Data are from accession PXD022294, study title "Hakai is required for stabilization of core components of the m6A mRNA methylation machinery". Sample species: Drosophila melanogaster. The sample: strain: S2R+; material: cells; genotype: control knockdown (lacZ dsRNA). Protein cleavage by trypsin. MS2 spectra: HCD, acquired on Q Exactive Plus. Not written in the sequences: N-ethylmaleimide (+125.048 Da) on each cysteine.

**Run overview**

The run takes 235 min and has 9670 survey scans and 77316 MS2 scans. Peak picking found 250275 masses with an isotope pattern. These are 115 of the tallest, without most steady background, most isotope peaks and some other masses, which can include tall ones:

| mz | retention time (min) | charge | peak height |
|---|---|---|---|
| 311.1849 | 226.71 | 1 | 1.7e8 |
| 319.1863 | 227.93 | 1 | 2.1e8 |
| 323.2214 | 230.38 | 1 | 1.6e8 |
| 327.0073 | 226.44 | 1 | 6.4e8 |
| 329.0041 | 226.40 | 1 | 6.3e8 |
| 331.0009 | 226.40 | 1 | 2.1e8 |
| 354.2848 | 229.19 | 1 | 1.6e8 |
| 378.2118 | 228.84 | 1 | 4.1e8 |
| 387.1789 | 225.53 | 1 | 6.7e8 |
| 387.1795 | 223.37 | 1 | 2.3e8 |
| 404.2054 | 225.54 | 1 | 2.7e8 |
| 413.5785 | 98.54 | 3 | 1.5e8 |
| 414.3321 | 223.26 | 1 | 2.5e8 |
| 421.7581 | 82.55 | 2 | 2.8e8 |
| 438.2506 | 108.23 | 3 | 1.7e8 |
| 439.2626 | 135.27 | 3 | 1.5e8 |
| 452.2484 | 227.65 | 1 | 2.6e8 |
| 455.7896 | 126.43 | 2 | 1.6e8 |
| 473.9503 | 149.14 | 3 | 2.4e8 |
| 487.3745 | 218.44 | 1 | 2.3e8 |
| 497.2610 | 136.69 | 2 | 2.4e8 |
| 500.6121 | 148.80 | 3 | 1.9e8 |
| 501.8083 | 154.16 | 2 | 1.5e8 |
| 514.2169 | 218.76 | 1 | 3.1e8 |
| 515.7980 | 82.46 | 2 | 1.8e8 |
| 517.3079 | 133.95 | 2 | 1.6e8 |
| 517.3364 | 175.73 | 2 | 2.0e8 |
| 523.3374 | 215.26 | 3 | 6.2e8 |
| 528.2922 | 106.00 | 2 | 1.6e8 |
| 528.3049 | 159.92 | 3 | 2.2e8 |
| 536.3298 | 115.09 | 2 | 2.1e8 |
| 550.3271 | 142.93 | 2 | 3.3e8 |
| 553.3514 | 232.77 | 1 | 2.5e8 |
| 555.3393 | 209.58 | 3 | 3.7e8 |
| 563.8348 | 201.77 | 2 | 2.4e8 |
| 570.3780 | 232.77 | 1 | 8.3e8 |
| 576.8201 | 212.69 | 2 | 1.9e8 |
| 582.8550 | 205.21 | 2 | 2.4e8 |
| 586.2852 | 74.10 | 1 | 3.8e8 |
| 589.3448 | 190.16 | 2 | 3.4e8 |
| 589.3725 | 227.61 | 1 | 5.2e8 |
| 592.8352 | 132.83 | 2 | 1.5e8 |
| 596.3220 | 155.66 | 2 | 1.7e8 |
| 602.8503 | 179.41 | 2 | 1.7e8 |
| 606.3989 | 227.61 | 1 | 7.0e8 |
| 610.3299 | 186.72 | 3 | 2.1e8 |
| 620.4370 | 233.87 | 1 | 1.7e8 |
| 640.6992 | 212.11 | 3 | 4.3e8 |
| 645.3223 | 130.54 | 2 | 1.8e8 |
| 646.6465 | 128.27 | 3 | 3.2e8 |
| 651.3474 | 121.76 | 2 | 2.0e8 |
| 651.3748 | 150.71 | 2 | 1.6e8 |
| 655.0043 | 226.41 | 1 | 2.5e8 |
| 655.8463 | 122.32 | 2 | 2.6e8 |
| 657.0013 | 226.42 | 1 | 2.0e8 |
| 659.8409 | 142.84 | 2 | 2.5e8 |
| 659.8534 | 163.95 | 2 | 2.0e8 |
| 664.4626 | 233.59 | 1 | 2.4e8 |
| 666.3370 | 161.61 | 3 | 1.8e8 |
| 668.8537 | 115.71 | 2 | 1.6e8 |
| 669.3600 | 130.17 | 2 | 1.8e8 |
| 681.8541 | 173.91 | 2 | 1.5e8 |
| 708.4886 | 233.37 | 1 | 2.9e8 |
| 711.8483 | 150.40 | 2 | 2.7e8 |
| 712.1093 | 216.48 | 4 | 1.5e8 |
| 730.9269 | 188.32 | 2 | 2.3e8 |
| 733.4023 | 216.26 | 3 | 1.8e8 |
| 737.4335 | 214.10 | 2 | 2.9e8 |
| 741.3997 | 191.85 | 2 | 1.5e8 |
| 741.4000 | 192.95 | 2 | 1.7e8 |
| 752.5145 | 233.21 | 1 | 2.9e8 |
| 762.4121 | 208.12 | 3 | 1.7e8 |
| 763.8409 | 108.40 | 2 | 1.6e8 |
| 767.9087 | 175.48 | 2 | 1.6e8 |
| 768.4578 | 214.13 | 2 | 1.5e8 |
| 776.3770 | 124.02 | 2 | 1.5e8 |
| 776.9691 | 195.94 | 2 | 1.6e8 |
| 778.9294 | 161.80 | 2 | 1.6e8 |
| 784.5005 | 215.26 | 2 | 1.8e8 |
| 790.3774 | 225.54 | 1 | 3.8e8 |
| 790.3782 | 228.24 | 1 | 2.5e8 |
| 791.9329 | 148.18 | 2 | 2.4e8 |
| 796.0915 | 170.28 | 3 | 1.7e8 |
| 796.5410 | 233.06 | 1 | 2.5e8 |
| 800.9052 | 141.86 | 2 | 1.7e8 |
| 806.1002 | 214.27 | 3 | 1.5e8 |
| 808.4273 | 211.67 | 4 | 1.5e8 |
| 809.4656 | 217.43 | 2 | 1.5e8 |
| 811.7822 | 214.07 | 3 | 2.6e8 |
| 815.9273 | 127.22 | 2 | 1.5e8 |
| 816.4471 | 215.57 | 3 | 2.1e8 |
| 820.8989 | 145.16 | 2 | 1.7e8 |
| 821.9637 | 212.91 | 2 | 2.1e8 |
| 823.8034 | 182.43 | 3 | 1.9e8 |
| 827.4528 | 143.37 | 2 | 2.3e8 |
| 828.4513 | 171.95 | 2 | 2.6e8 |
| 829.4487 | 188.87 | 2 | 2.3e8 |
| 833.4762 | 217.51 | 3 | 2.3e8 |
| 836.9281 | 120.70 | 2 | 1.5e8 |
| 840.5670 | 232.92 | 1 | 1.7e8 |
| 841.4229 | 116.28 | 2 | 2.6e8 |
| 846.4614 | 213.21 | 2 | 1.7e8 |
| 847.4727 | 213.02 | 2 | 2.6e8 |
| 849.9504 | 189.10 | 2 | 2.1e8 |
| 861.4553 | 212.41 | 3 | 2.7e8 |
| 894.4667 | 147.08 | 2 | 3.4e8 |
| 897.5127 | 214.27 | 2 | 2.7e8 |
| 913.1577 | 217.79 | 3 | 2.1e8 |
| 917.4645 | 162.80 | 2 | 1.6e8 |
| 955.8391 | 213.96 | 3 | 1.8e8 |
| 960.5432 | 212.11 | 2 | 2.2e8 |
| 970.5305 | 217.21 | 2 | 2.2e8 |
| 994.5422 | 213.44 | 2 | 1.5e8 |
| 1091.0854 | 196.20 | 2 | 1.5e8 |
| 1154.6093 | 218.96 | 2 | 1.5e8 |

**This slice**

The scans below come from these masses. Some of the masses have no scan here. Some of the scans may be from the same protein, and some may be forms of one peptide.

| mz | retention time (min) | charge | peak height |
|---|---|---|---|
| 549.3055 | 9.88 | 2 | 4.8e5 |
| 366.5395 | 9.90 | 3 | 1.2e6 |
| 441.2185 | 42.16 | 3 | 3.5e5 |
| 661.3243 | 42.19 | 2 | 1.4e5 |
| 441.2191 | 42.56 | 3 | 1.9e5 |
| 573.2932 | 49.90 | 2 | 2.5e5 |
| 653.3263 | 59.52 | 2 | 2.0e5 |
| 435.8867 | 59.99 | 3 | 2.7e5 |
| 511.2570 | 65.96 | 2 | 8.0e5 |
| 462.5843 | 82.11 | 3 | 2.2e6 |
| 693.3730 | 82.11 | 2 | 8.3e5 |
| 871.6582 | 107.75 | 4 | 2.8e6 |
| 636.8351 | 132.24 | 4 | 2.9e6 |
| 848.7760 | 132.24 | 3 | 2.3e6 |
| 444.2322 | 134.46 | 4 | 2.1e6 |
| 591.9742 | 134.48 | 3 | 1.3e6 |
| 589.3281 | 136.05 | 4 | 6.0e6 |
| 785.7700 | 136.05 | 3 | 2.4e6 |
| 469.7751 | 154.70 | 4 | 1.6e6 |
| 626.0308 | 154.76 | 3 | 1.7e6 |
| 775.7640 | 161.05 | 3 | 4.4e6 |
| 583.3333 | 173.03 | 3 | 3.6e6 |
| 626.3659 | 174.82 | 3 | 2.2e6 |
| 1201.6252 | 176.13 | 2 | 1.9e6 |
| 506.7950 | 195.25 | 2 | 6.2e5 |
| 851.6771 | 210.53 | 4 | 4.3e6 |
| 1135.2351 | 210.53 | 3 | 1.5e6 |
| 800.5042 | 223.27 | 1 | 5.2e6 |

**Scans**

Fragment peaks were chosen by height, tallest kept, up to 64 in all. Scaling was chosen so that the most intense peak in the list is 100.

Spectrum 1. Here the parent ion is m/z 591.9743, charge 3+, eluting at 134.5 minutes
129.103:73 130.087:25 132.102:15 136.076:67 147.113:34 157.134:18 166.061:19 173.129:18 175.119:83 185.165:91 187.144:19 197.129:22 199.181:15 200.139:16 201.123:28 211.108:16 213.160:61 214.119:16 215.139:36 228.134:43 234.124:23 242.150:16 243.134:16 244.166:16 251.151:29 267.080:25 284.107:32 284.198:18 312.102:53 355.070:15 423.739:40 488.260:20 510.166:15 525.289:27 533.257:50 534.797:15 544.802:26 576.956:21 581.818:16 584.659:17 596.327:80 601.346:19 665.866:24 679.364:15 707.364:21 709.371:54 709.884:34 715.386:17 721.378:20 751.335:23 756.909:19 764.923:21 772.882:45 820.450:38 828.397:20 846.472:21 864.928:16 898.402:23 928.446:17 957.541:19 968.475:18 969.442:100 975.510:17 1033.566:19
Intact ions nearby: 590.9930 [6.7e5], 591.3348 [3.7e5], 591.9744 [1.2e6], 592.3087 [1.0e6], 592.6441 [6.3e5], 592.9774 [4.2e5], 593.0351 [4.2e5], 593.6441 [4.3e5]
Peak identities:
175.119  y1
525.289  y4
596.327  y5
846.472  y7
423.739  y7^2+
975.510  y8
488.260  y8^2+
544.802  y9^2+
601.346  y10^2+
665.866  y11^2+
928.446  b7
533.257  b8^2+
764.923  y13-NH3^2+
Match: CKSEIIEHLANVHR
Assignment confidence: firm
Source protein: non-specific serine/threonine protein kinase (sti, M9PI41)

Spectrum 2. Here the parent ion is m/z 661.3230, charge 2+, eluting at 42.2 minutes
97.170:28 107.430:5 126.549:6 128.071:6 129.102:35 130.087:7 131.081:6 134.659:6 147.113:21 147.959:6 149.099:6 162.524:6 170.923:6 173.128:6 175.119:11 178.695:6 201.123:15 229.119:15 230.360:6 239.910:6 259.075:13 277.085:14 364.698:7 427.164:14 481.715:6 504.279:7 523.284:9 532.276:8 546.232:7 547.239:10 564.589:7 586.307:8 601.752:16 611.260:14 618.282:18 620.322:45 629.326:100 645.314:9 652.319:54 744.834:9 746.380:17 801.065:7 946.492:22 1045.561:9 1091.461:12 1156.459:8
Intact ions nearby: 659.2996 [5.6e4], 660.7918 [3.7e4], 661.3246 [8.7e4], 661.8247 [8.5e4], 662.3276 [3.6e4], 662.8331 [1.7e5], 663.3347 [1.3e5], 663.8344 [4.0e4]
Peak identities:
175.119  y1
618.282  y5
746.380  y6
946.492  y8
1045.561  y9
523.284  y9^2+
277.085  b2
259.075  b2-H2O
629.326  p-CH4SO^2+
652.319  p-H2O^2+
Match: EM[Oxidation]VSLKEENAR
Assignment confidence: firm
Source protein: non-specific serine/threonine protein kinase (sti, M9PI41)

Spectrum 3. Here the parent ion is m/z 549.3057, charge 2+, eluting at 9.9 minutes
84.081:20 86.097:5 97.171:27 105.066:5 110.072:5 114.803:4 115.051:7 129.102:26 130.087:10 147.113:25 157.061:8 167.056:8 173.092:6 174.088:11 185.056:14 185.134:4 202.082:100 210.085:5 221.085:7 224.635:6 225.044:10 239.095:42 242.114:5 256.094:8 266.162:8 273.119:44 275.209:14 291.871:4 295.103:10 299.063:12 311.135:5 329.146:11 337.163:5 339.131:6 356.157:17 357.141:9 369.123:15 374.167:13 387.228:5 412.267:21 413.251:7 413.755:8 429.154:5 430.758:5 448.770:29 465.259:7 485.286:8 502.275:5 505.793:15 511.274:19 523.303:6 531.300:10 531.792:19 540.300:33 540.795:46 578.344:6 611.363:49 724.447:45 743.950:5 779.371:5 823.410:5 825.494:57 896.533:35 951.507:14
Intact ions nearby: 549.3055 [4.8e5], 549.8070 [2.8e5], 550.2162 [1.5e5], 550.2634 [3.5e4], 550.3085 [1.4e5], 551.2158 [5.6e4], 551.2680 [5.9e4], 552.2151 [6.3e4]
Peak identities:
147.113  y1
275.209  y2
412.267  y3
611.363  y5
724.447  y6
825.494  y7
413.251  y7^2+
896.533  y8
448.770  y8^2+
505.793  y9^2+
202.082  b2
273.119  b3
374.167  b4
823.410  b8
951.507  b9
129.102  y1-H2O
130.087  y1-NH3
523.303  y4-NH3
185.056  b2-NH3
256.094  b3-NH3
356.157  b4-H2O
357.141  b4-NH3
174.088  a2
540.300  p-H2O^2+
540.795  p-NH3^2+
173.092  internal-AT
266.162  internal-HK
337.163  internal-AQH
465.259  internal-AQHK
84.081  imm(K-NH3)
86.097  imm(L/I)
110.072  imm(H)
Match: SNATLAQHKK
Assignment confidence: firm
Source protein: non-specific serine/threonine protein kinase (sti, M9PI41)

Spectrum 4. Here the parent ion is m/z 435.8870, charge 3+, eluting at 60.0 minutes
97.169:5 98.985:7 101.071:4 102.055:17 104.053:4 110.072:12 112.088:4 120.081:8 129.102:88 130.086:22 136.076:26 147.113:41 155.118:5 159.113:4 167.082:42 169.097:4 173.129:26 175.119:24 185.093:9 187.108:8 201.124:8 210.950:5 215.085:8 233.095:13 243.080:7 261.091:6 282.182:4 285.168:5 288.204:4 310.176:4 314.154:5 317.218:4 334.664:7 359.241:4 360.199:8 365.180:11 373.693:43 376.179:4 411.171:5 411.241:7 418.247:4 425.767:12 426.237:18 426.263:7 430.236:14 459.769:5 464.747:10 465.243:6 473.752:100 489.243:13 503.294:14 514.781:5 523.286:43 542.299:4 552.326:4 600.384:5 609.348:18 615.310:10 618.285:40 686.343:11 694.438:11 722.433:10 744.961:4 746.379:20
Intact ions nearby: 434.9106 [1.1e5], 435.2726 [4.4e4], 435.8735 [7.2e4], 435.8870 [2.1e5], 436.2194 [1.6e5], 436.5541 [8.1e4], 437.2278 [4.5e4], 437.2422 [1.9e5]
Relative to scan 2, this peptide measures about 15.99 Da lighter. Shared peaks include that scan's y1, y5, y6 and y9^2+. Shifted by that mass: that scan's b2 to 261.091.
Peak identities:
175.119  y1
360.199  y3
489.243  y4
618.285  y5
746.379  y6
373.693  y6^2+
430.236  y7^2+
473.752  y8^2+
523.286  y9^2+
261.091  b2
365.180  y6-NH3^2+
464.747  y8-H2O^2+
465.243  y8-NH3^2+
243.080  b2-H2O
102.055  a1
233.095  a2
159.113  internal-VS-CO
169.097  internal-VS-H2O
173.129  internal-SL-CO
187.108  internal-VS
201.124  internal-SL
104.053  imm(M)
112.088  imm(R-NH3)
Match: EMVSLKEENAR
Assignment confidence: firm
Source protein: non-specific serine/threonine protein kinase (sti, M9PI41)

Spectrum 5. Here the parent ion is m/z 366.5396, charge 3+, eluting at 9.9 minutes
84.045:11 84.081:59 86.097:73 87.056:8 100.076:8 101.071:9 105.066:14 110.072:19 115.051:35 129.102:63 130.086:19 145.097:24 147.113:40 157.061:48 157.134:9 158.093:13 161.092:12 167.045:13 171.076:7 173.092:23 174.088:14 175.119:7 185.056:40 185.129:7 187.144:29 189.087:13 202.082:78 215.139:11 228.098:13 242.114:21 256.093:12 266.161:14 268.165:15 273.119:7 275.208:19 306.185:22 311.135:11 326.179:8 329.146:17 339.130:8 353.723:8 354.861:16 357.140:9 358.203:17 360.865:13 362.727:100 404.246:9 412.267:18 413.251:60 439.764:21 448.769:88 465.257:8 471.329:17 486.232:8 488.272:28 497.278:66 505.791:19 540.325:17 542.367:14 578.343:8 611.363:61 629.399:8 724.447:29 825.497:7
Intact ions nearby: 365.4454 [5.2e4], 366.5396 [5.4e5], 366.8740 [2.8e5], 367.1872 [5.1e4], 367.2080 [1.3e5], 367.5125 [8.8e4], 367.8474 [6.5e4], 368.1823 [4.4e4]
Same neutral mass as scan 3, at another charge and at about the same time. Recurring here: that scan's y2, y3, y5, y6, y7, y7^2+, y8^2+ and y9^2+.
Peak identities:
147.113  y1
275.208  y2
412.267  y3
540.325  y4
611.363  y5
306.185  y5^2+
724.447  y6
362.727  y6^2+
825.497  y7
413.251  y7^2+
448.769  y8^2+
505.791  y9^2+
202.082  b2
273.119  b3
129.102  y1-H2O
130.086  y1-NH3
404.246  y7-H2O^2+
439.764  y8-H2O^2+
497.278  y9-NH3^2+
185.056  b2-NH3
256.093  b3-NH3
357.140  b4-NH3
174.088  a2
360.865  p-NH3^3+
145.097  internal-AT-CO
157.134  internal-LA-CO
173.092  internal-AT
185.129  internal-LA
187.144  internal-TL-CO
215.139  internal-TL
266.161  internal-HK
465.257  internal-AQHK
84.045  imm(Q-NH3)
84.081  imm(K-NH3)
86.097  imm(L/I)
87.056  imm(N)
101.071  imm(Q)
110.072  imm(H)
Match: SNATLAQHKK
Assignment confidence: firm
Source protein: non-specific serine/threonine protein kinase (sti, M9PI41)

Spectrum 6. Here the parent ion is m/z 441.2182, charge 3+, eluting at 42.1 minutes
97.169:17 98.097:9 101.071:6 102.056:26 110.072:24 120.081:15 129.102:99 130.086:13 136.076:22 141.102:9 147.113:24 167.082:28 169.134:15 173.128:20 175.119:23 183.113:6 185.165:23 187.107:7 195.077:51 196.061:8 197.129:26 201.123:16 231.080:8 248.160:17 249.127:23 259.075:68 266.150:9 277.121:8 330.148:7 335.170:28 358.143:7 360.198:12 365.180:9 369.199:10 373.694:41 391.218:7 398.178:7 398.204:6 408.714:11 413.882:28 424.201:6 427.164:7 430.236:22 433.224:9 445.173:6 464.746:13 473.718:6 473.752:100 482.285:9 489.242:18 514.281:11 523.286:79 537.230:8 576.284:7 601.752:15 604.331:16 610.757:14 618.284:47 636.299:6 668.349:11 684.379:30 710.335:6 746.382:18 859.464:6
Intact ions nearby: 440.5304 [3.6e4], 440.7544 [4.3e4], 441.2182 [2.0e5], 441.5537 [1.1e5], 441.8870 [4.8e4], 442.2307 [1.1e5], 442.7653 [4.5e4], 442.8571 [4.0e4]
Same neutral mass as scan 2, in a different charge state and at about the same time. Recurring here: scan 2's y1, y5, y6 and y9^2+.
Peak identities:
175.119  y1
360.198  y3
489.242  y4
618.284  y5
746.382  y6
373.694  y6^2+
859.464  y7
430.236  y7^2+
473.752  y8^2+
523.286  y9^2+
398.204  y10^3+
365.180  y6-NH3^2+
464.746  y8-H2O^2+
514.281  y9-H2O^2+
259.075  b2-H2O
358.143  b3-H2O
445.173  b4-H2O
102.056  a1
Match: EM[Oxidation]VSLKEENAR
Assignment confidence: firm
Source protein: non-specific serine/threonine protein kinase (sti, M9PI41)

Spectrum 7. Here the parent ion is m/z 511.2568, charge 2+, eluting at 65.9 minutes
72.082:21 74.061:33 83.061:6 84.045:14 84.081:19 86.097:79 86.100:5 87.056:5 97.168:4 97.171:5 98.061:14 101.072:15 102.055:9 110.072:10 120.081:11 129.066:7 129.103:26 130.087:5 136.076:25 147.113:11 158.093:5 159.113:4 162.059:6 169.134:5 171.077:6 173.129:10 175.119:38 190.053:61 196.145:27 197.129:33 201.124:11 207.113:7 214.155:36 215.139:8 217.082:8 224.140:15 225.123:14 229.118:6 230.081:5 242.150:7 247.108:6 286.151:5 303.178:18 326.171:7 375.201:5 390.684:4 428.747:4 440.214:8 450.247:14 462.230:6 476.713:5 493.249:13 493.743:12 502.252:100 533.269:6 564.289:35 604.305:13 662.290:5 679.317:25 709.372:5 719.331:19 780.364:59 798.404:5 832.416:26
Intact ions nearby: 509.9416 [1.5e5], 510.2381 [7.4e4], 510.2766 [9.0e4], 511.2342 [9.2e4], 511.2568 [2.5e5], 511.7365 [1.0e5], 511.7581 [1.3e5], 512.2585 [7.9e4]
Peak identities:
175.119  y1
303.178  y2
450.247  y3
564.289  y4
679.317  y5
780.364  y6
390.684  y6^2+
242.150  b2
719.331  b6
158.093  y1-NH3
286.151  y2-NH3
662.290  y5-NH3
224.140  b2-H2O
225.123  b2-NH3
326.171  b3-NH3
440.214  b4-H2O
101.072  a1
214.155  a2
502.252  p-H2O^2+
197.129  internal-LT-H2O
215.139  internal-LT
217.082  internal-TD
74.061  imm(T)
84.045  imm(Q-NH3)
86.097  imm(L/I)
87.056  imm(N)
120.081  imm(F)
Match: QLTDNFQR
Assignment confidence: firm
Source protein: non-specific serine/threonine protein kinase (sti, M9PI41)

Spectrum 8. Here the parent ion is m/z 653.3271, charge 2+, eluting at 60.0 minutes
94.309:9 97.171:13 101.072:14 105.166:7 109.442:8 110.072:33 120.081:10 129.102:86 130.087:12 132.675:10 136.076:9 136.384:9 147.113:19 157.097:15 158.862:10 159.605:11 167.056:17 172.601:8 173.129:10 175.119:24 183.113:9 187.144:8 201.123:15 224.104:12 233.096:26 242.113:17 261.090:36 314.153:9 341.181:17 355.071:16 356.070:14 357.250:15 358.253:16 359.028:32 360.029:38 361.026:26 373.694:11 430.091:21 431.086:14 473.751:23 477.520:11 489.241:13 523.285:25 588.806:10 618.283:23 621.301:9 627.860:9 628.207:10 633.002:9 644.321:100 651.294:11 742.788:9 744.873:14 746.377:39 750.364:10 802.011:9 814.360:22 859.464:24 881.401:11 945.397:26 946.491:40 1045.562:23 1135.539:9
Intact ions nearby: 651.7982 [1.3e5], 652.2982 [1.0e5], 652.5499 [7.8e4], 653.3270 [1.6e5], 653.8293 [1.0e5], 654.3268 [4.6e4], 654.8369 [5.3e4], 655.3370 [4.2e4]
Same neutral mass as scan 4, in a different charge state and at about the same time. Recurring here: that scan's b2, y1, y4, y5, y6, y6^2+, y8^2+ and y9^2+.
Peak identities:
175.119  y1
489.241  y4
618.283  y5
746.377  y6
373.694  y6^2+
859.464  y7
946.491  y8
473.751  y8^2+
1045.562  y9
523.285  y9^2+
588.806  y10^2+
261.090  b2
233.096  a2
644.321  p-H2O^2+
Match: EMVSLKEENAR
Assignment confidence: firm
Source protein: non-specific serine/threonine protein kinase (sti, M9PI41)

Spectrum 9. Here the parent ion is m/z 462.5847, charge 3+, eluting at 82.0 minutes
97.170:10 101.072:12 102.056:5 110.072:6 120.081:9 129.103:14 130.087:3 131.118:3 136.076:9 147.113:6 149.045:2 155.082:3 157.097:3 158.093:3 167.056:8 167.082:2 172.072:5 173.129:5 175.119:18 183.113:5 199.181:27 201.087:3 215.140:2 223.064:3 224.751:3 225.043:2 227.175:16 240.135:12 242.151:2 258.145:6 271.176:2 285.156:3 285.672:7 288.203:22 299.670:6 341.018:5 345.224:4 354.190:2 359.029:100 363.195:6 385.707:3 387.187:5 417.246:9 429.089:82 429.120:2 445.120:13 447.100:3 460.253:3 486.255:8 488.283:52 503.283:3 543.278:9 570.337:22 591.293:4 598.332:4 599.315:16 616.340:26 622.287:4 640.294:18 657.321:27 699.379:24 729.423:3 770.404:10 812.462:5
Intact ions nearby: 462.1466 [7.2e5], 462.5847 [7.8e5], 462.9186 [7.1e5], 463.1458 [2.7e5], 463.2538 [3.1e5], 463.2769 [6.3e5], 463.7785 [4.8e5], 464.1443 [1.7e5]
Peak identities:
175.119  y1
288.203  y2
417.246  y3
488.283  y4
616.340  y5
729.423  y6
258.145  b2
387.187  b3
486.255  b4
543.278  b5
657.321  b6
770.404  b7
385.707  b7^2+
158.093  y1-NH3
271.176  y2-NH3
598.332  y5-H2O
599.315  y5-NH3
299.670  y5-H2O^2+
240.135  b2-H2O
640.294  b6-NH3
285.156  internal-GNL
101.072  imm(Q)
102.056  imm(E)
Match: KEEVGNLQAEIR
Assignment confidence: firm
Source protein: non-specific serine/threonine protein kinase (sti, M9PI41)

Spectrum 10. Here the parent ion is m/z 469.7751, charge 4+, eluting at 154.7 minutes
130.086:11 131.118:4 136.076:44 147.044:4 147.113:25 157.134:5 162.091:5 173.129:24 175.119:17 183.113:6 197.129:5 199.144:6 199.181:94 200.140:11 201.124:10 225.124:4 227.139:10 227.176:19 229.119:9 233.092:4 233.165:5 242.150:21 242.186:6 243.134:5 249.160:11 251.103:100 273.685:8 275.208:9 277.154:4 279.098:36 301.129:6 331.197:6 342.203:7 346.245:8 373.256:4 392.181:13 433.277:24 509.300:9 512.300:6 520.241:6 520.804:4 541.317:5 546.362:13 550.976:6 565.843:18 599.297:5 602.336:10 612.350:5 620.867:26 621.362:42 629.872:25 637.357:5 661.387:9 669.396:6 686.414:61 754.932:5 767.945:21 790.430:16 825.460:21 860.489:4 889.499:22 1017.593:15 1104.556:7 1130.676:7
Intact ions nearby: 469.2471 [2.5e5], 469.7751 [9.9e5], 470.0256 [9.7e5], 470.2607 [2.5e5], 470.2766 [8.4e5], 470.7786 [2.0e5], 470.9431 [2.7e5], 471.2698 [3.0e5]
Peak identities:
147.113  y1
275.208  y2
346.245  y3
433.277  y4
546.362  y5
273.685  y5^2+
661.387  y6
331.197  y6^2+
790.430  y7
889.499  y8
1017.593  y9
509.300  y9^2+
1130.676  y10
565.843  y10^2+
629.872  y11^2+
686.414  y12^2+
767.945  y13^2+
512.300  y13^3+
825.460  y14^2+
227.176  b2
342.203  b3
130.086  y1-NH3
620.867  y11-H2O^2+
621.362  y11-NH3^2+
199.181  a2
173.129  internal-LS-CO
183.113  internal-LS-H2O
200.140  internal-AK
201.124  internal-LS
229.119  internal-ID
242.150  internal-LQ
242.186  internal-LK
249.160  internal-YL-CO
251.103  internal-DY-CO
277.154  internal-YL
279.098  internal-DY
392.181  internal-IDY
520.241  internal-DYLQ
136.076  imm(Y)
Match: LIDYLQLKVEDLSAKK
Assignment confidence: firm
Source protein: non-specific serine/threonine protein kinase (sti, M9PI41)

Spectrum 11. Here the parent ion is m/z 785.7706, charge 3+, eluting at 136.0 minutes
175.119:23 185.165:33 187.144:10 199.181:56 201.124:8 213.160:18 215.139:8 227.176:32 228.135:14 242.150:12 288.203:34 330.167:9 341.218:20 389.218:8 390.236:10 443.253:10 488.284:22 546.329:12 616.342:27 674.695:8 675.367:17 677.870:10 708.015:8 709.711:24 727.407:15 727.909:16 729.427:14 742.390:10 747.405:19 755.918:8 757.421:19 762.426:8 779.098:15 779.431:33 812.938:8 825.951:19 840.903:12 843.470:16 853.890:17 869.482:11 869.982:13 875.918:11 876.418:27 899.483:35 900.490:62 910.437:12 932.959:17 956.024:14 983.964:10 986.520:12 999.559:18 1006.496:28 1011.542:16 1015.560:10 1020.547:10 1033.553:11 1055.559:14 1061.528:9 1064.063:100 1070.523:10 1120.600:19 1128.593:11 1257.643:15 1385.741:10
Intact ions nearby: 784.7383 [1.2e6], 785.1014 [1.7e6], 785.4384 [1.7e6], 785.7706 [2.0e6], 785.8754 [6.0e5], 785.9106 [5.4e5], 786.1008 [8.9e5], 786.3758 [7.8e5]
Peak identities:
175.119  y1
288.203  y2
488.284  y4
616.342  y5
729.427  y6
843.470  y7
900.490  y8
999.559  y9
1128.593  y10
1257.643  y11
1385.741  y12
757.421  y13^2+
825.951  y14^2+
899.483  y15^2+
956.024  y16^2+
1020.547  y17^2+
1064.063  y18^2+
709.711  y18^3+
1120.600  y19^2+
227.176  b2
443.253  b4
677.870  b11^2+
727.407  b12^2+
755.918  b13^2+
812.938  b14^2+
869.482  b15^2+
1033.553  b18^2+
1011.542  y17-H2O^2+
1055.559  y18-NH3^2+
747.405  b13-NH3^2+
199.181  a2
779.098  p-H2O^3+
779.431  p-NH3^3+
201.124  internal-LS
228.135  internal-NL
242.150  internal-LQ
330.167  internal-LSE
727.909  b12^2+ isotope
869.982  b15^2+ isotope
Match: ILSELFHKKEEVGNLQAEIR with an M+2 precursor
Assignment confidence: firm
Source protein: non-specific serine/threonine protein kinase (sti, M9PI41)

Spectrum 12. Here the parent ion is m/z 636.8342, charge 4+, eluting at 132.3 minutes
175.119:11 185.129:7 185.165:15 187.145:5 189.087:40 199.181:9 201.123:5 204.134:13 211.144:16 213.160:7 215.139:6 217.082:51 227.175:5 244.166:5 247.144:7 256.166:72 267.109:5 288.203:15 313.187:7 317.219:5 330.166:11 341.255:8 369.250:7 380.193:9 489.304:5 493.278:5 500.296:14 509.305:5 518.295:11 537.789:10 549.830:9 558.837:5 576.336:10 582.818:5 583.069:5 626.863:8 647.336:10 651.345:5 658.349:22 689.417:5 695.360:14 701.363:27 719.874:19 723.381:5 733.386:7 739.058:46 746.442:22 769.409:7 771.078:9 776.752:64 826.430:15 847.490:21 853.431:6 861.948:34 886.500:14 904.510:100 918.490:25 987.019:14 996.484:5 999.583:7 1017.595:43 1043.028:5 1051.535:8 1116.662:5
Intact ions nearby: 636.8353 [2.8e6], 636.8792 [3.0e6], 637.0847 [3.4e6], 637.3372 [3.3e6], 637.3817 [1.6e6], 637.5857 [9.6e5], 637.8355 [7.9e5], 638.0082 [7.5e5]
Peak identities:
175.119  y1
288.203  y2
518.295  y4
647.336  y5
651.345  y10^2+
719.874  y11^2+
769.409  y12^2+
826.430  y13^2+
861.948  y14^2+
918.490  y15^2+
987.019  y16^2+
658.349  y16^3+
1051.535  y17^2+
701.363  y17^3+
739.058  y18^3+
776.752  y19^3+
582.818  y19^4+
217.082  b2
330.166  b3
853.431  y14-NH3^2+
1043.028  y17-NH3^2+
189.087  a2
185.129  internal-LA
199.181  internal-II-CO
227.175  internal-II
267.109  internal-EH
380.193  internal-IEH
493.278  internal-IIEH
583.069  y19^4+ isotope
Match: SEIIEHLANVHRLEQQETELR
Assignment confidence: firm
Source protein: non-specific serine/threonine protein kinase (sti, M9PI41)
Likely co-fragmented peptide: GVVIGTGLSTAIGK, charge 2, m/z 636.88; its peaks: y2 204.134, b3 256.166, y3 317.219, b4 369.250, y5 489.304, y6 576.336, y7 689.417, y8 746.442, y9 847.490, y10 904.510, y11 1017.595, y12 1116.662

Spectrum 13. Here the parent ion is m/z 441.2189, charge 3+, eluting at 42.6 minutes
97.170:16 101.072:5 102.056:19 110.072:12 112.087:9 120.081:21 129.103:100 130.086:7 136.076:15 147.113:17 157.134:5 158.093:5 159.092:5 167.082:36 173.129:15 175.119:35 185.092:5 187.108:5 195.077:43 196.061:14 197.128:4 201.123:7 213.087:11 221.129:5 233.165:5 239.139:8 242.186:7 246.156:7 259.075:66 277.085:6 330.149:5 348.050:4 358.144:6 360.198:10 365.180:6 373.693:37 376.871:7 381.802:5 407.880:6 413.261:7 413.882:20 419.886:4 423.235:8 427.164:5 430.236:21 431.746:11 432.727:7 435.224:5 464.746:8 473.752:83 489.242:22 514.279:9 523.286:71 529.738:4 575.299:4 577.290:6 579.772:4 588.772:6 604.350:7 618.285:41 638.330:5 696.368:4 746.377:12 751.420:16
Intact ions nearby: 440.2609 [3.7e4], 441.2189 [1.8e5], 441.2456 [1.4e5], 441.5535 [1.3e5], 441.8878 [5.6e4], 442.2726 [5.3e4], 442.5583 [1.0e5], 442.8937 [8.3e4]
The same precursor as scan 6. Recurring here: scan 6's y3, y4, y5, y6, y6^2+, y7^2+, y8^2+ and y9^2+.
Peak identities:
175.119  y1
246.156  y2
360.198  y3
489.242  y4
618.285  y5
746.377  y6
373.693  y6^2+
430.236  y7^2+
473.752  y8^2+
523.286  y9^2+
277.085  b2
158.093  y1-NH3
365.180  y6-NH3^2+
464.746  y8-H2O^2+
514.279  y9-H2O^2+
213.087  b2-CH4SO
259.075  b2-H2O
358.144  b3-H2O
102.056  a1
419.886  p-CH4SO^3+
173.129  internal-SL-CO
187.108  internal-VS
201.123  internal-SL
242.186  internal-LK
112.087  imm(R-NH3)
Match: EM[Oxidation]VSLKEENAR
Assignment confidence: firm
Source protein: non-specific serine/threonine protein kinase (sti, M9PI41)

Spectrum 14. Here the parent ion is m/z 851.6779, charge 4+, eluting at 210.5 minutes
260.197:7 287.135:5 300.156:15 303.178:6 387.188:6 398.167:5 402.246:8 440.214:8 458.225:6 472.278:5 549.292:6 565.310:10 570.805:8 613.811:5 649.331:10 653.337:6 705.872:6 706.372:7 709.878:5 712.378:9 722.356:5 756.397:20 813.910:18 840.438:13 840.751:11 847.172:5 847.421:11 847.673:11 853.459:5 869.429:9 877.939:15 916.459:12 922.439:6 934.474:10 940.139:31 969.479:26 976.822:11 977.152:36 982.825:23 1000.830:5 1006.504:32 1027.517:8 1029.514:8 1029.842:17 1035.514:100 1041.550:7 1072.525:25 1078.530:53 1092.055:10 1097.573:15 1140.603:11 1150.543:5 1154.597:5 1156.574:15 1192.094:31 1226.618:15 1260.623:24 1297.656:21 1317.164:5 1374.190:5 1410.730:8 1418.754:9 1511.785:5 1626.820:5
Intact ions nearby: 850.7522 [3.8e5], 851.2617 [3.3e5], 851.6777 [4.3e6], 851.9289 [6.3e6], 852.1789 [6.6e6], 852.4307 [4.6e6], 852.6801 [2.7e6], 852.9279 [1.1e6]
Peak identities:
303.178  y2
402.246  y3
565.310  y4
712.378  y5
840.438  y6
969.479  y7
1097.573  y8
549.292  y8^2+
1226.618  y9
613.811  y9^2+
1297.656  y10
649.331  y10^2+
1410.730  y11
705.872  y11^2+
1511.785  y12
756.397  y12^2+
1626.820  y13
813.910  y13^2+
877.939  y14^2+
934.474  y15^2+
1035.514  y17^2+
1092.055  y18^2+
1156.574  y19^2+
1192.094  y20^2+
1260.623  y21^2+
840.751  y21^3+
1317.164  y22^2+
1374.190  y23^2+
916.459  y23^3+
940.139  y24^3+
982.825  y25^3+
1006.504  y26^3+
1078.530  y28^3+
300.156  b3
387.188  b4
458.225  b5
869.429  y14-NH3^2+
440.214  b5-H2O
847.172  p-H2O^4+
847.421  p-NH3^4+
287.135  internal-SAQ
706.372  y11^2+ isotope
847.673  p-NH3^4+ isotope
Match: GLESAQANLHAEIDSLQDTLAEKEQFYVQR
Assignment confidence: firm
Source protein: non-specific serine/threonine protein kinase (sti, M9PI41)

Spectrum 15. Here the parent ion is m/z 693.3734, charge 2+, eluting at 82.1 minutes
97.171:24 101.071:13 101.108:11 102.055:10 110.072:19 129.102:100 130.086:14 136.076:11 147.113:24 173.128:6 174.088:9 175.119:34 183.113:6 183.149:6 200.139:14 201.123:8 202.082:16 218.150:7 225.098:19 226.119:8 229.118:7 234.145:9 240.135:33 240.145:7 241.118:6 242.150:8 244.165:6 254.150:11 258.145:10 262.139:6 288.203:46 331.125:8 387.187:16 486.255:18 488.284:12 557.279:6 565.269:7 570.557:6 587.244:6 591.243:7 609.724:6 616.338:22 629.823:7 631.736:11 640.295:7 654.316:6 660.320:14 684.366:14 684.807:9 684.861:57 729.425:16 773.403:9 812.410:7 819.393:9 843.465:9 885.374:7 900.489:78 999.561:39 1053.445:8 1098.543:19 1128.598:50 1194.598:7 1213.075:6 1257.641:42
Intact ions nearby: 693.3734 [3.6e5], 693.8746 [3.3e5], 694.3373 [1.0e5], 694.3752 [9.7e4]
Same neutral mass as scan 9, in a different charge state and at about the same time. Shared peaks include that scan's b2, b3, b4, y1, y2, y4, y5 and y6.
Peak identities:
175.119  y1
288.203  y2
488.284  y4
616.338  y5
729.425  y6
843.465  y7
900.489  y8
999.561  y9
1128.598  y10
1257.641  y11
258.145  b2
387.187  b3
486.255  b4
1098.543  b10
240.135  b2-H2O
241.118  b2-NH3
640.295  b6-NH3
1194.598  b11-NH3
101.108  a1
684.366  p-H2O^2+
684.861  p-NH3^2+
201.123  internal-EV-CO
229.118  internal-EV
242.150  internal-LQ
101.071  imm(Q)
102.055  imm(E)
Match: KEEVGNLQAEIR
Assignment confidence: firm
Source protein: non-specific serine/threonine protein kinase (sti, M9PI41)

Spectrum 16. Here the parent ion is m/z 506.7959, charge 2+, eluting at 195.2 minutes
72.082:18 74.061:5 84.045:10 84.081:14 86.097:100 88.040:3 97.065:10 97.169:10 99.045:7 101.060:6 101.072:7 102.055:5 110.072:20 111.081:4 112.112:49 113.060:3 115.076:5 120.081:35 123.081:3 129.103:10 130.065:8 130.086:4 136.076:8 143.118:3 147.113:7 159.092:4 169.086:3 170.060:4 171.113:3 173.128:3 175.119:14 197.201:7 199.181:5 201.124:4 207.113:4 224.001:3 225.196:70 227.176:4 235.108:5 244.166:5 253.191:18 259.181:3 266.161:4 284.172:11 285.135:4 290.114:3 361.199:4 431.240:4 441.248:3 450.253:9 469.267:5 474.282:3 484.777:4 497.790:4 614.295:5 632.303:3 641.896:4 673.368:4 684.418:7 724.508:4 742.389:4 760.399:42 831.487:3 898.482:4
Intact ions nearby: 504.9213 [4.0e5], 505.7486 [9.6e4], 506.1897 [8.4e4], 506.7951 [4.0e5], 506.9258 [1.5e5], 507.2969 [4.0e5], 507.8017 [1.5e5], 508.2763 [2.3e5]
Peak identities:
147.113  y1
284.172  y2
431.240  y3
673.368  y5
760.399  y6
253.191  b2
469.267  b4
129.103  y1-H2O
130.086  y1-NH3
266.161  y2-H2O
742.389  y6-H2O
112.112  a1
225.196  a2
497.790  p-H2O^2+
173.128  internal-LS-CO
201.124  internal-LS
285.135  internal-FH
84.045  imm(E-H2O)
84.081  imm(K-NH3)
86.097  imm(L/I)
102.055  imm(E)
110.072  imm(H)
120.081  imm(F)
Match: [Delta:H(2)C(2)]-ILSELFHK
Assignment confidence: tentative
Source protein: non-specific serine/threonine protein kinase (sti, M9PI41), if the peptide is right

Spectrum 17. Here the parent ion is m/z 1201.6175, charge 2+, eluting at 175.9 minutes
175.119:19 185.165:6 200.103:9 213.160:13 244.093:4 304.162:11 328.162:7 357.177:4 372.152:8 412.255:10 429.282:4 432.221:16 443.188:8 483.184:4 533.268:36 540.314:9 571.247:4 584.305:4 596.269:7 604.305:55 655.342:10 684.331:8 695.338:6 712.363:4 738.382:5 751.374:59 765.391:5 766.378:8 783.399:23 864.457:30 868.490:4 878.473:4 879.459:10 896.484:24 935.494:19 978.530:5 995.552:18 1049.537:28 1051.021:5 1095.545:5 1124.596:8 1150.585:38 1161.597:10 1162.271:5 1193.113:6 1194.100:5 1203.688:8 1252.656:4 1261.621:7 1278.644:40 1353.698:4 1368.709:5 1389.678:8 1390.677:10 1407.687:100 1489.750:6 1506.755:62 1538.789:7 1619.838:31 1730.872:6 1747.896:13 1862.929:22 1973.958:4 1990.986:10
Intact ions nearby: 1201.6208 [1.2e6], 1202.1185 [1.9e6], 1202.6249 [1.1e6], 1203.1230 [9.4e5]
Peak identities:
175.119  y1
304.162  y2
432.221  y3
533.268  y4
604.305  y5
751.374  y6
864.457  y7
935.494  y8
1049.537  y9
1150.585  y10
1278.644  y11
1407.687  y12
1506.755  y13
1619.838  y14
1747.896  y15
1862.929  y16
1990.986  y17
1095.545  y19^2+
213.160  b2
412.255  b4
540.314  b5
655.342  b6
783.399  b7
896.484  b8
995.552  b9
1124.596  b10
1252.656  b11
1353.698  b12
1538.789  b14
1261.621  y11-NH3
1389.678  y12-H2O
695.338  y12-H2O^2+
1730.872  y15-NH3
1973.958  y17-NH3
1051.021  y18-H2O^2+
765.391  b7-H2O
766.378  b7-NH3
878.473  b8-H2O
879.459  b8-NH3
978.530  b9-NH3
185.165  a2
868.490  a8
1193.113  p-NH3^2+
200.103  internal-AQ
244.093  internal-QD
328.162  internal-AQQ
357.177  internal-DQL
372.152  internal-QQD
443.188  internal-AQQD
1390.677  y12-H2O isotope
Match: LVAQQDQLVEQTNALFATQER
Assignment confidence: firm
Source protein: non-specific serine/threonine protein kinase (sti, M9PI41)

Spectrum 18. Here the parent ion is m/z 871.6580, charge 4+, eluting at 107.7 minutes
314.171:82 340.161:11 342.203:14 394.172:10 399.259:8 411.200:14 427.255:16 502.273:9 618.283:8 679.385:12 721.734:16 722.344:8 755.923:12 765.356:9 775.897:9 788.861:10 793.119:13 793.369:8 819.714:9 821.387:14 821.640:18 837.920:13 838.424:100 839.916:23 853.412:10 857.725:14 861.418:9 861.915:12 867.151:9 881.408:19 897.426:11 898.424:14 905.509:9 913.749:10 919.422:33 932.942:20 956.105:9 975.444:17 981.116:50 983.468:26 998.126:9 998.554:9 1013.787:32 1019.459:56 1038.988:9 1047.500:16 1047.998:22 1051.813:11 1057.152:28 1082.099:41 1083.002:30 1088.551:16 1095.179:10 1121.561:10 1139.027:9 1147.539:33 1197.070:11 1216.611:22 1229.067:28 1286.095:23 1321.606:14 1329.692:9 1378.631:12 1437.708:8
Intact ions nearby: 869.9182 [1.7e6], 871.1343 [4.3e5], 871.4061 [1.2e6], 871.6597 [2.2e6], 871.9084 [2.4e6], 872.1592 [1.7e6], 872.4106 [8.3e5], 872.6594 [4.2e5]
Peak identities:
618.283  y5
839.916  y14^2+
897.426  y15^2+
932.942  y16^2+
983.468  y17^2+
1047.500  y18^2+
722.344  y19^3+
1147.539  y20^2+
765.356  y20^3+
1229.067  y21^2+
819.714  y21^3+
1286.095  y22^2+
857.725  y22^3+
1321.606  y23^2+
881.408  y23^3+
1378.631  y24^2+
919.422  y24^3+
981.116  y26^3+
1019.459  y27^3+
1057.152  y28^3+
793.119  y28^4+
821.387  y29^4+
314.171  b3
427.255  b4
1038.988  y18-NH3^2+
1139.027  y20-NH3^2+
1197.070  y21-CH4SO^2+
399.259  a4
867.151  p-NH3^4+
342.203  internal-LLD
793.369  y28^4+ isotope
821.640  y29^4+ isotope
1047.998  y18^2+ isotope
Match: AELLDGQNANYEAQTADSNREM[Oxidation]VSLKEENAR with an M+1 precursor
Assignment confidence: firm
Source protein: non-specific serine/threonine protein kinase (sti, M9PI41)

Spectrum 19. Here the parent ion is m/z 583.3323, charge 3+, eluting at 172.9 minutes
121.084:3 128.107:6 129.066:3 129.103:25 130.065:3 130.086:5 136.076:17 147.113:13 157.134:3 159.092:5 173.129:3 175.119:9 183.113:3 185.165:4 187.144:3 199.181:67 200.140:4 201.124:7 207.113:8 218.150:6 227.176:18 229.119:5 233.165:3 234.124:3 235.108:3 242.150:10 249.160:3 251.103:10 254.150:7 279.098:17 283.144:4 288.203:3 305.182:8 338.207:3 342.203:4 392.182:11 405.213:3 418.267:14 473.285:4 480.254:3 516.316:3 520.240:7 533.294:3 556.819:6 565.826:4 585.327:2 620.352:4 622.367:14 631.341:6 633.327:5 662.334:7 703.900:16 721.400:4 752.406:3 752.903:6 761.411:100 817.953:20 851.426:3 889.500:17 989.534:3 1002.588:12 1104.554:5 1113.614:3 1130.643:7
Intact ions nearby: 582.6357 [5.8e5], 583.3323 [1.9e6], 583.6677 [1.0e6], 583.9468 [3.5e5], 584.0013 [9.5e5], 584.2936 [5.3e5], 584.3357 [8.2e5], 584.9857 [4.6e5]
Relative to scan 10, this peptide measures about 128.10 Da lighter. The peaks in common include that scan's b2, b3 and y1. Moved by the same mass: that scan's y3 to 218.150 (y2 here), y4 to 305.182 (y3 here), y5 to 418.267 (y4 here), y6 to 533.294 (y5 here), y7 to 662.334 (y6 here).
Peak identities:
147.113  y1
218.150  y2
305.182  y3
418.267  y4
533.294  y5
662.334  y6
761.411  y7
889.500  y8
1002.588  y9
1130.643  y10
565.826  y10^2+
622.367  y11^2+
703.900  y12^2+
817.953  y14^2+
227.176  b2
342.203  b3
129.103  y1-H2O
130.086  y1-NH3
200.140  y2-H2O
201.124  y2-NH3
1113.614  y10-NH3
556.819  y10-H2O^2+
752.406  y13-H2O^2+
752.903  y13-NH3^2+
199.181  a2
229.119  internal-ID
242.150  internal-LQ
251.103  internal-DY-CO
279.098  internal-DY
392.182  internal-IDY
405.213  internal-YLQ
520.240  internal-DYLQ
136.076  imm(Y)
Match: LIDYLQLKVEDLSAK
Assignment confidence: firm
Source protein: non-specific serine/threonine protein kinase (sti, M9PI41)

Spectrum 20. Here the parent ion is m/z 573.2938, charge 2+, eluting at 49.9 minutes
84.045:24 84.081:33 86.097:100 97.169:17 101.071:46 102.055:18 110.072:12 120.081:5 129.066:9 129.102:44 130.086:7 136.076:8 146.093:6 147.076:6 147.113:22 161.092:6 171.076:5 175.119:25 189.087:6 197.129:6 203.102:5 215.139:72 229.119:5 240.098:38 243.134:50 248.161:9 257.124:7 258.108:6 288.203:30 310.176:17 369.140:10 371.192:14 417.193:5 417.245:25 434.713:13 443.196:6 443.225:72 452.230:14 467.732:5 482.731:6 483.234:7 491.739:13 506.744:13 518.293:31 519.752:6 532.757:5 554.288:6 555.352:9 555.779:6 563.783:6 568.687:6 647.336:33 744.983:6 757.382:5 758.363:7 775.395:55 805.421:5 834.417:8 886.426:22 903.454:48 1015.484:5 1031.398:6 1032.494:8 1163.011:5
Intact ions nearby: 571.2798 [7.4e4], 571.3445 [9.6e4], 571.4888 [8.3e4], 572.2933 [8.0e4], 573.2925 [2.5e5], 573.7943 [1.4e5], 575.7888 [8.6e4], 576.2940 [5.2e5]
Relative to scan 12, this peptide measures about 1398.73 Da lighter. Shared peaks include that scan's y1, y2, y4 and y5.
Peak identities:
175.119  y1
288.203  y2
417.245  y3
518.293  y4
647.336  y5
775.395  y6
903.454  y7
452.230  y7^2+
1032.494  y8
243.134  b2
371.192  b3
757.382  y6-H2O
758.363  y6-NH3
886.426  y7-NH3
443.225  y7-H2O^2+
215.139  a2
240.098  internal-EQ-H2O
257.124  internal-QQ
258.108  internal-EQ
84.045  imm(E-H2O)
86.097  imm(L/I)
101.071  imm(Q)
102.055  imm(E)
Match: LEQQETELR
Assignment confidence: firm
Source protein: non-specific serine/threonine protein kinase (sti, M9PI41)

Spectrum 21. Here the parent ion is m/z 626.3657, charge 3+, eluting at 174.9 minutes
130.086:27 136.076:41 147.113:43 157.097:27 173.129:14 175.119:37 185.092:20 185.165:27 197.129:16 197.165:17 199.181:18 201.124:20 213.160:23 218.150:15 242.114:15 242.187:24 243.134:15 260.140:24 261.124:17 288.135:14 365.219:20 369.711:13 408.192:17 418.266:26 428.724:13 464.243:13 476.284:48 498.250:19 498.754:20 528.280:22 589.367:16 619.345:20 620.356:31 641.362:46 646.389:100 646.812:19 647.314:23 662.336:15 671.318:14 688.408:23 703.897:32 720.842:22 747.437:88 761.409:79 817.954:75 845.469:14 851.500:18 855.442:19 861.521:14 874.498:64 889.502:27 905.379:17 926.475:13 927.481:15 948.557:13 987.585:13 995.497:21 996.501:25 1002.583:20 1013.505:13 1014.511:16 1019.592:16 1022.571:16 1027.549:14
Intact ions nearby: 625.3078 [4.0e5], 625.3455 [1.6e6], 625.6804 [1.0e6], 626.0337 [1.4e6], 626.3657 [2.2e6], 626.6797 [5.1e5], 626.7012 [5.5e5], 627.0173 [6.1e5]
Peak identities:
147.113  y1
218.150  y2
418.266  y4
662.336  y6
761.409  y7
889.502  y8
1002.583  y9
703.897  y12^2+
817.954  y14^2+
242.187  b2
874.498  b7
987.585  b8
130.086  y1-NH3
201.124  y2-NH3
620.356  p-NH3^3+
136.076  imm(Y)
Match: KLIDYLQLKVEDLSAK with an M+1 precursor
Assignment confidence: firm
Source protein: non-specific serine/threonine protein kinase (sti, M9PI41)

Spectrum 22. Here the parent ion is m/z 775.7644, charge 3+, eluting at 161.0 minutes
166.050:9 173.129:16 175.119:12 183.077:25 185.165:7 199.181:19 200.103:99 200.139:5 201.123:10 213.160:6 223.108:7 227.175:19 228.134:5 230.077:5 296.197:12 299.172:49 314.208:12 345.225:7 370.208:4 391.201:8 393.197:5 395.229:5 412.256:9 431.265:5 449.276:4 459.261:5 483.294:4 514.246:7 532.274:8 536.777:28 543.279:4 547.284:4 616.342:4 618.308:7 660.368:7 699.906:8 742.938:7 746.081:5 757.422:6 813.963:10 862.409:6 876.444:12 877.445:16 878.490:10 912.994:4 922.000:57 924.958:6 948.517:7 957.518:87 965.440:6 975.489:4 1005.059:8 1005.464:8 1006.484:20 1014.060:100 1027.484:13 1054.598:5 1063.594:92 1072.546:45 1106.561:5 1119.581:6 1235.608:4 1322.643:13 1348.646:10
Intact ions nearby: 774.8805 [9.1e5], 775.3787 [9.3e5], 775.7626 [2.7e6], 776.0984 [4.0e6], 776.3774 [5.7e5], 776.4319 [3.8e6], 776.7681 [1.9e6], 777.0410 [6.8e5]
Peak identities:
532.274  y4
660.368  y5
699.906  y11^2+
757.422  y12^2+
813.963  y13^2+
878.490  y14^2+
922.000  y15^2+
957.518  y16^2+
1014.060  y17^2+
1063.594  y18^2+
200.103  b2
299.172  b3
412.256  b4
483.294  b5
912.994  y15-H2O^2+
948.517  y16-H2O^2+
1005.059  y17-H2O^2+
1054.598  y18-H2O^2+
183.077  b2-NH3
395.229  b4-NH3
185.165  internal-VL-CO
200.139  internal-QV-CO
213.160  internal-VL
228.134  internal-QV
Match: AQVLASEIDELRLNLKEQQK
Assignment confidence: firm
Source protein: non-specific serine/threonine protein kinase (sti, M9PI41)

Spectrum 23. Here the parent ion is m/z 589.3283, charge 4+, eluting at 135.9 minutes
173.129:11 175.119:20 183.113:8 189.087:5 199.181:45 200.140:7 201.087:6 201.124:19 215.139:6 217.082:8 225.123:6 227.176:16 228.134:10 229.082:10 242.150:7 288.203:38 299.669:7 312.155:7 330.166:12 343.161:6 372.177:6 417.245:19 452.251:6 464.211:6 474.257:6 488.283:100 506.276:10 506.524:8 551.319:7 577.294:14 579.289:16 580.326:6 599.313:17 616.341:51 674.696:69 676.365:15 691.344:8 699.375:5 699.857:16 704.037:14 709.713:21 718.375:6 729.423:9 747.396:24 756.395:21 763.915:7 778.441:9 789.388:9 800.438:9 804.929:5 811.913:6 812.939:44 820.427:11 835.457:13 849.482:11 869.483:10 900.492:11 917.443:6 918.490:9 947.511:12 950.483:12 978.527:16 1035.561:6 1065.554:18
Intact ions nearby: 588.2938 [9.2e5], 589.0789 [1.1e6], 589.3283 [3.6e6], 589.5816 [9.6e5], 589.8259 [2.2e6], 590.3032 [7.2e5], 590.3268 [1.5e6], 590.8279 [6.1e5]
Peak identities:
175.119  y1
288.203  y2
417.245  y3
488.283  y4
616.341  y5
729.423  y6
900.492  y8
709.713  y18^3+
227.176  b2
452.251  b11^3+
812.939  b14^2+
869.483  b15^2+
599.313  y5-NH3
299.669  y5-H2O^2+
947.511  y16-NH3^2+
199.181  a2
173.129  internal-LS-CO
183.113  internal-LS-H2O
189.087  internal-SE-CO
200.140  internal-NL-CO
201.087  internal-AE
201.124  internal-LS
217.082  internal-SE
228.134  internal-NL
242.150  internal-LQ
312.155  internal-LSE-H2O
330.166  internal-LSE
Match: ILSELFHKKEEVGNLQAEIR with an M+1 precursor
Assignment confidence: firm
Source protein: non-specific serine/threonine protein kinase (sti, M9PI41)

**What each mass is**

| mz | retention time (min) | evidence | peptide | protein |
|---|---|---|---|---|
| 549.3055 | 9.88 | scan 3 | SNATLAQHKK | sti |
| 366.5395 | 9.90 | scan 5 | SNATLAQHKK | sti |
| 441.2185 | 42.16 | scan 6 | EM[Oxidation]VSLKEENAR | sti |
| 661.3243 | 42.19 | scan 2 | EM[Oxidation]VSLKEENAR | sti |
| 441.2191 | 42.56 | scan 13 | EM[Oxidation]VSLKEENAR | sti |
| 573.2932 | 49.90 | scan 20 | LEQQETELR | sti |
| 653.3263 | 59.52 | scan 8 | EMVSLKEENAR | sti |
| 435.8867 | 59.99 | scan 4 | EMVSLKEENAR | sti |
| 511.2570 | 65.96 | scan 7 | QLTDNFQR | sti |
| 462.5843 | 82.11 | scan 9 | KEEVGNLQAEIR | sti |
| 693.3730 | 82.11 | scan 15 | KEEVGNLQAEIR | sti |
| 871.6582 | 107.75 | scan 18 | AELLDGQNANYEAQTADSNREM[Oxidation]VSLKEENAR with an M+1 precursor | sti |
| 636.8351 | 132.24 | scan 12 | SEIIEHLANVHRLEQQETELR | sti |
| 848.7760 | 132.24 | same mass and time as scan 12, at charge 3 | SEIIEHLANVHRLEQQETELR | sti |
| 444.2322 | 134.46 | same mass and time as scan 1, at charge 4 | CKSEIIEHLANVHR | sti |
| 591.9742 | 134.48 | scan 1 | CKSEIIEHLANVHR | sti |
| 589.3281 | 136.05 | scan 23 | ILSELFHKKEEVGNLQAEIR with an M+1 precursor | sti |
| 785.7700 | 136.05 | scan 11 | ILSELFHKKEEVGNLQAEIR with an M+2 precursor | sti |
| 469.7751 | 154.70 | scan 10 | LIDYLQLKVEDLSAKK | sti |
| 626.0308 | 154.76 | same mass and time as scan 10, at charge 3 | LIDYLQLKVEDLSAKK | sti |
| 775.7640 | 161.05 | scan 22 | AQVLASEIDELRLNLKEQQK | sti |
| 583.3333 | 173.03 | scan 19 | LIDYLQLKVEDLSAK | sti |
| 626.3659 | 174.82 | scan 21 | KLIDYLQLKVEDLSAK with an M+1 precursor | sti |
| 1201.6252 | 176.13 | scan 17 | LVAQQDQLVEQTNALFATQER | sti |
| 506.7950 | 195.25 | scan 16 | [Delta:H(2)C(2)]-ILSELFHK (uncertain) | sti, if the peptide is right |
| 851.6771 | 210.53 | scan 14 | GLESAQANLHAEIDSLQDTLAEKEQFYVQR | sti |
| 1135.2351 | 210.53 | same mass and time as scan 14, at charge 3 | GLESAQANLHAEIDSLQDTLAEKEQFYVQR | sti |
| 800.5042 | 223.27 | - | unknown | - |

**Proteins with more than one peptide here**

- Scans 1, 2, 3, 4, 5, 6, 7, 8, 9, 10, 11, 12, 13, 14, 15, 17, 18, 19, 20, 21, 22 and 23: 15 peptides of non-specific serine/threonine protein kinase (sti, M9PI41). These scans cover residues 970-992, 1039-1046, 1114-1133, 1135-1236 and 1240-1265 of its 1858 residues. Scan 16 may belong here too.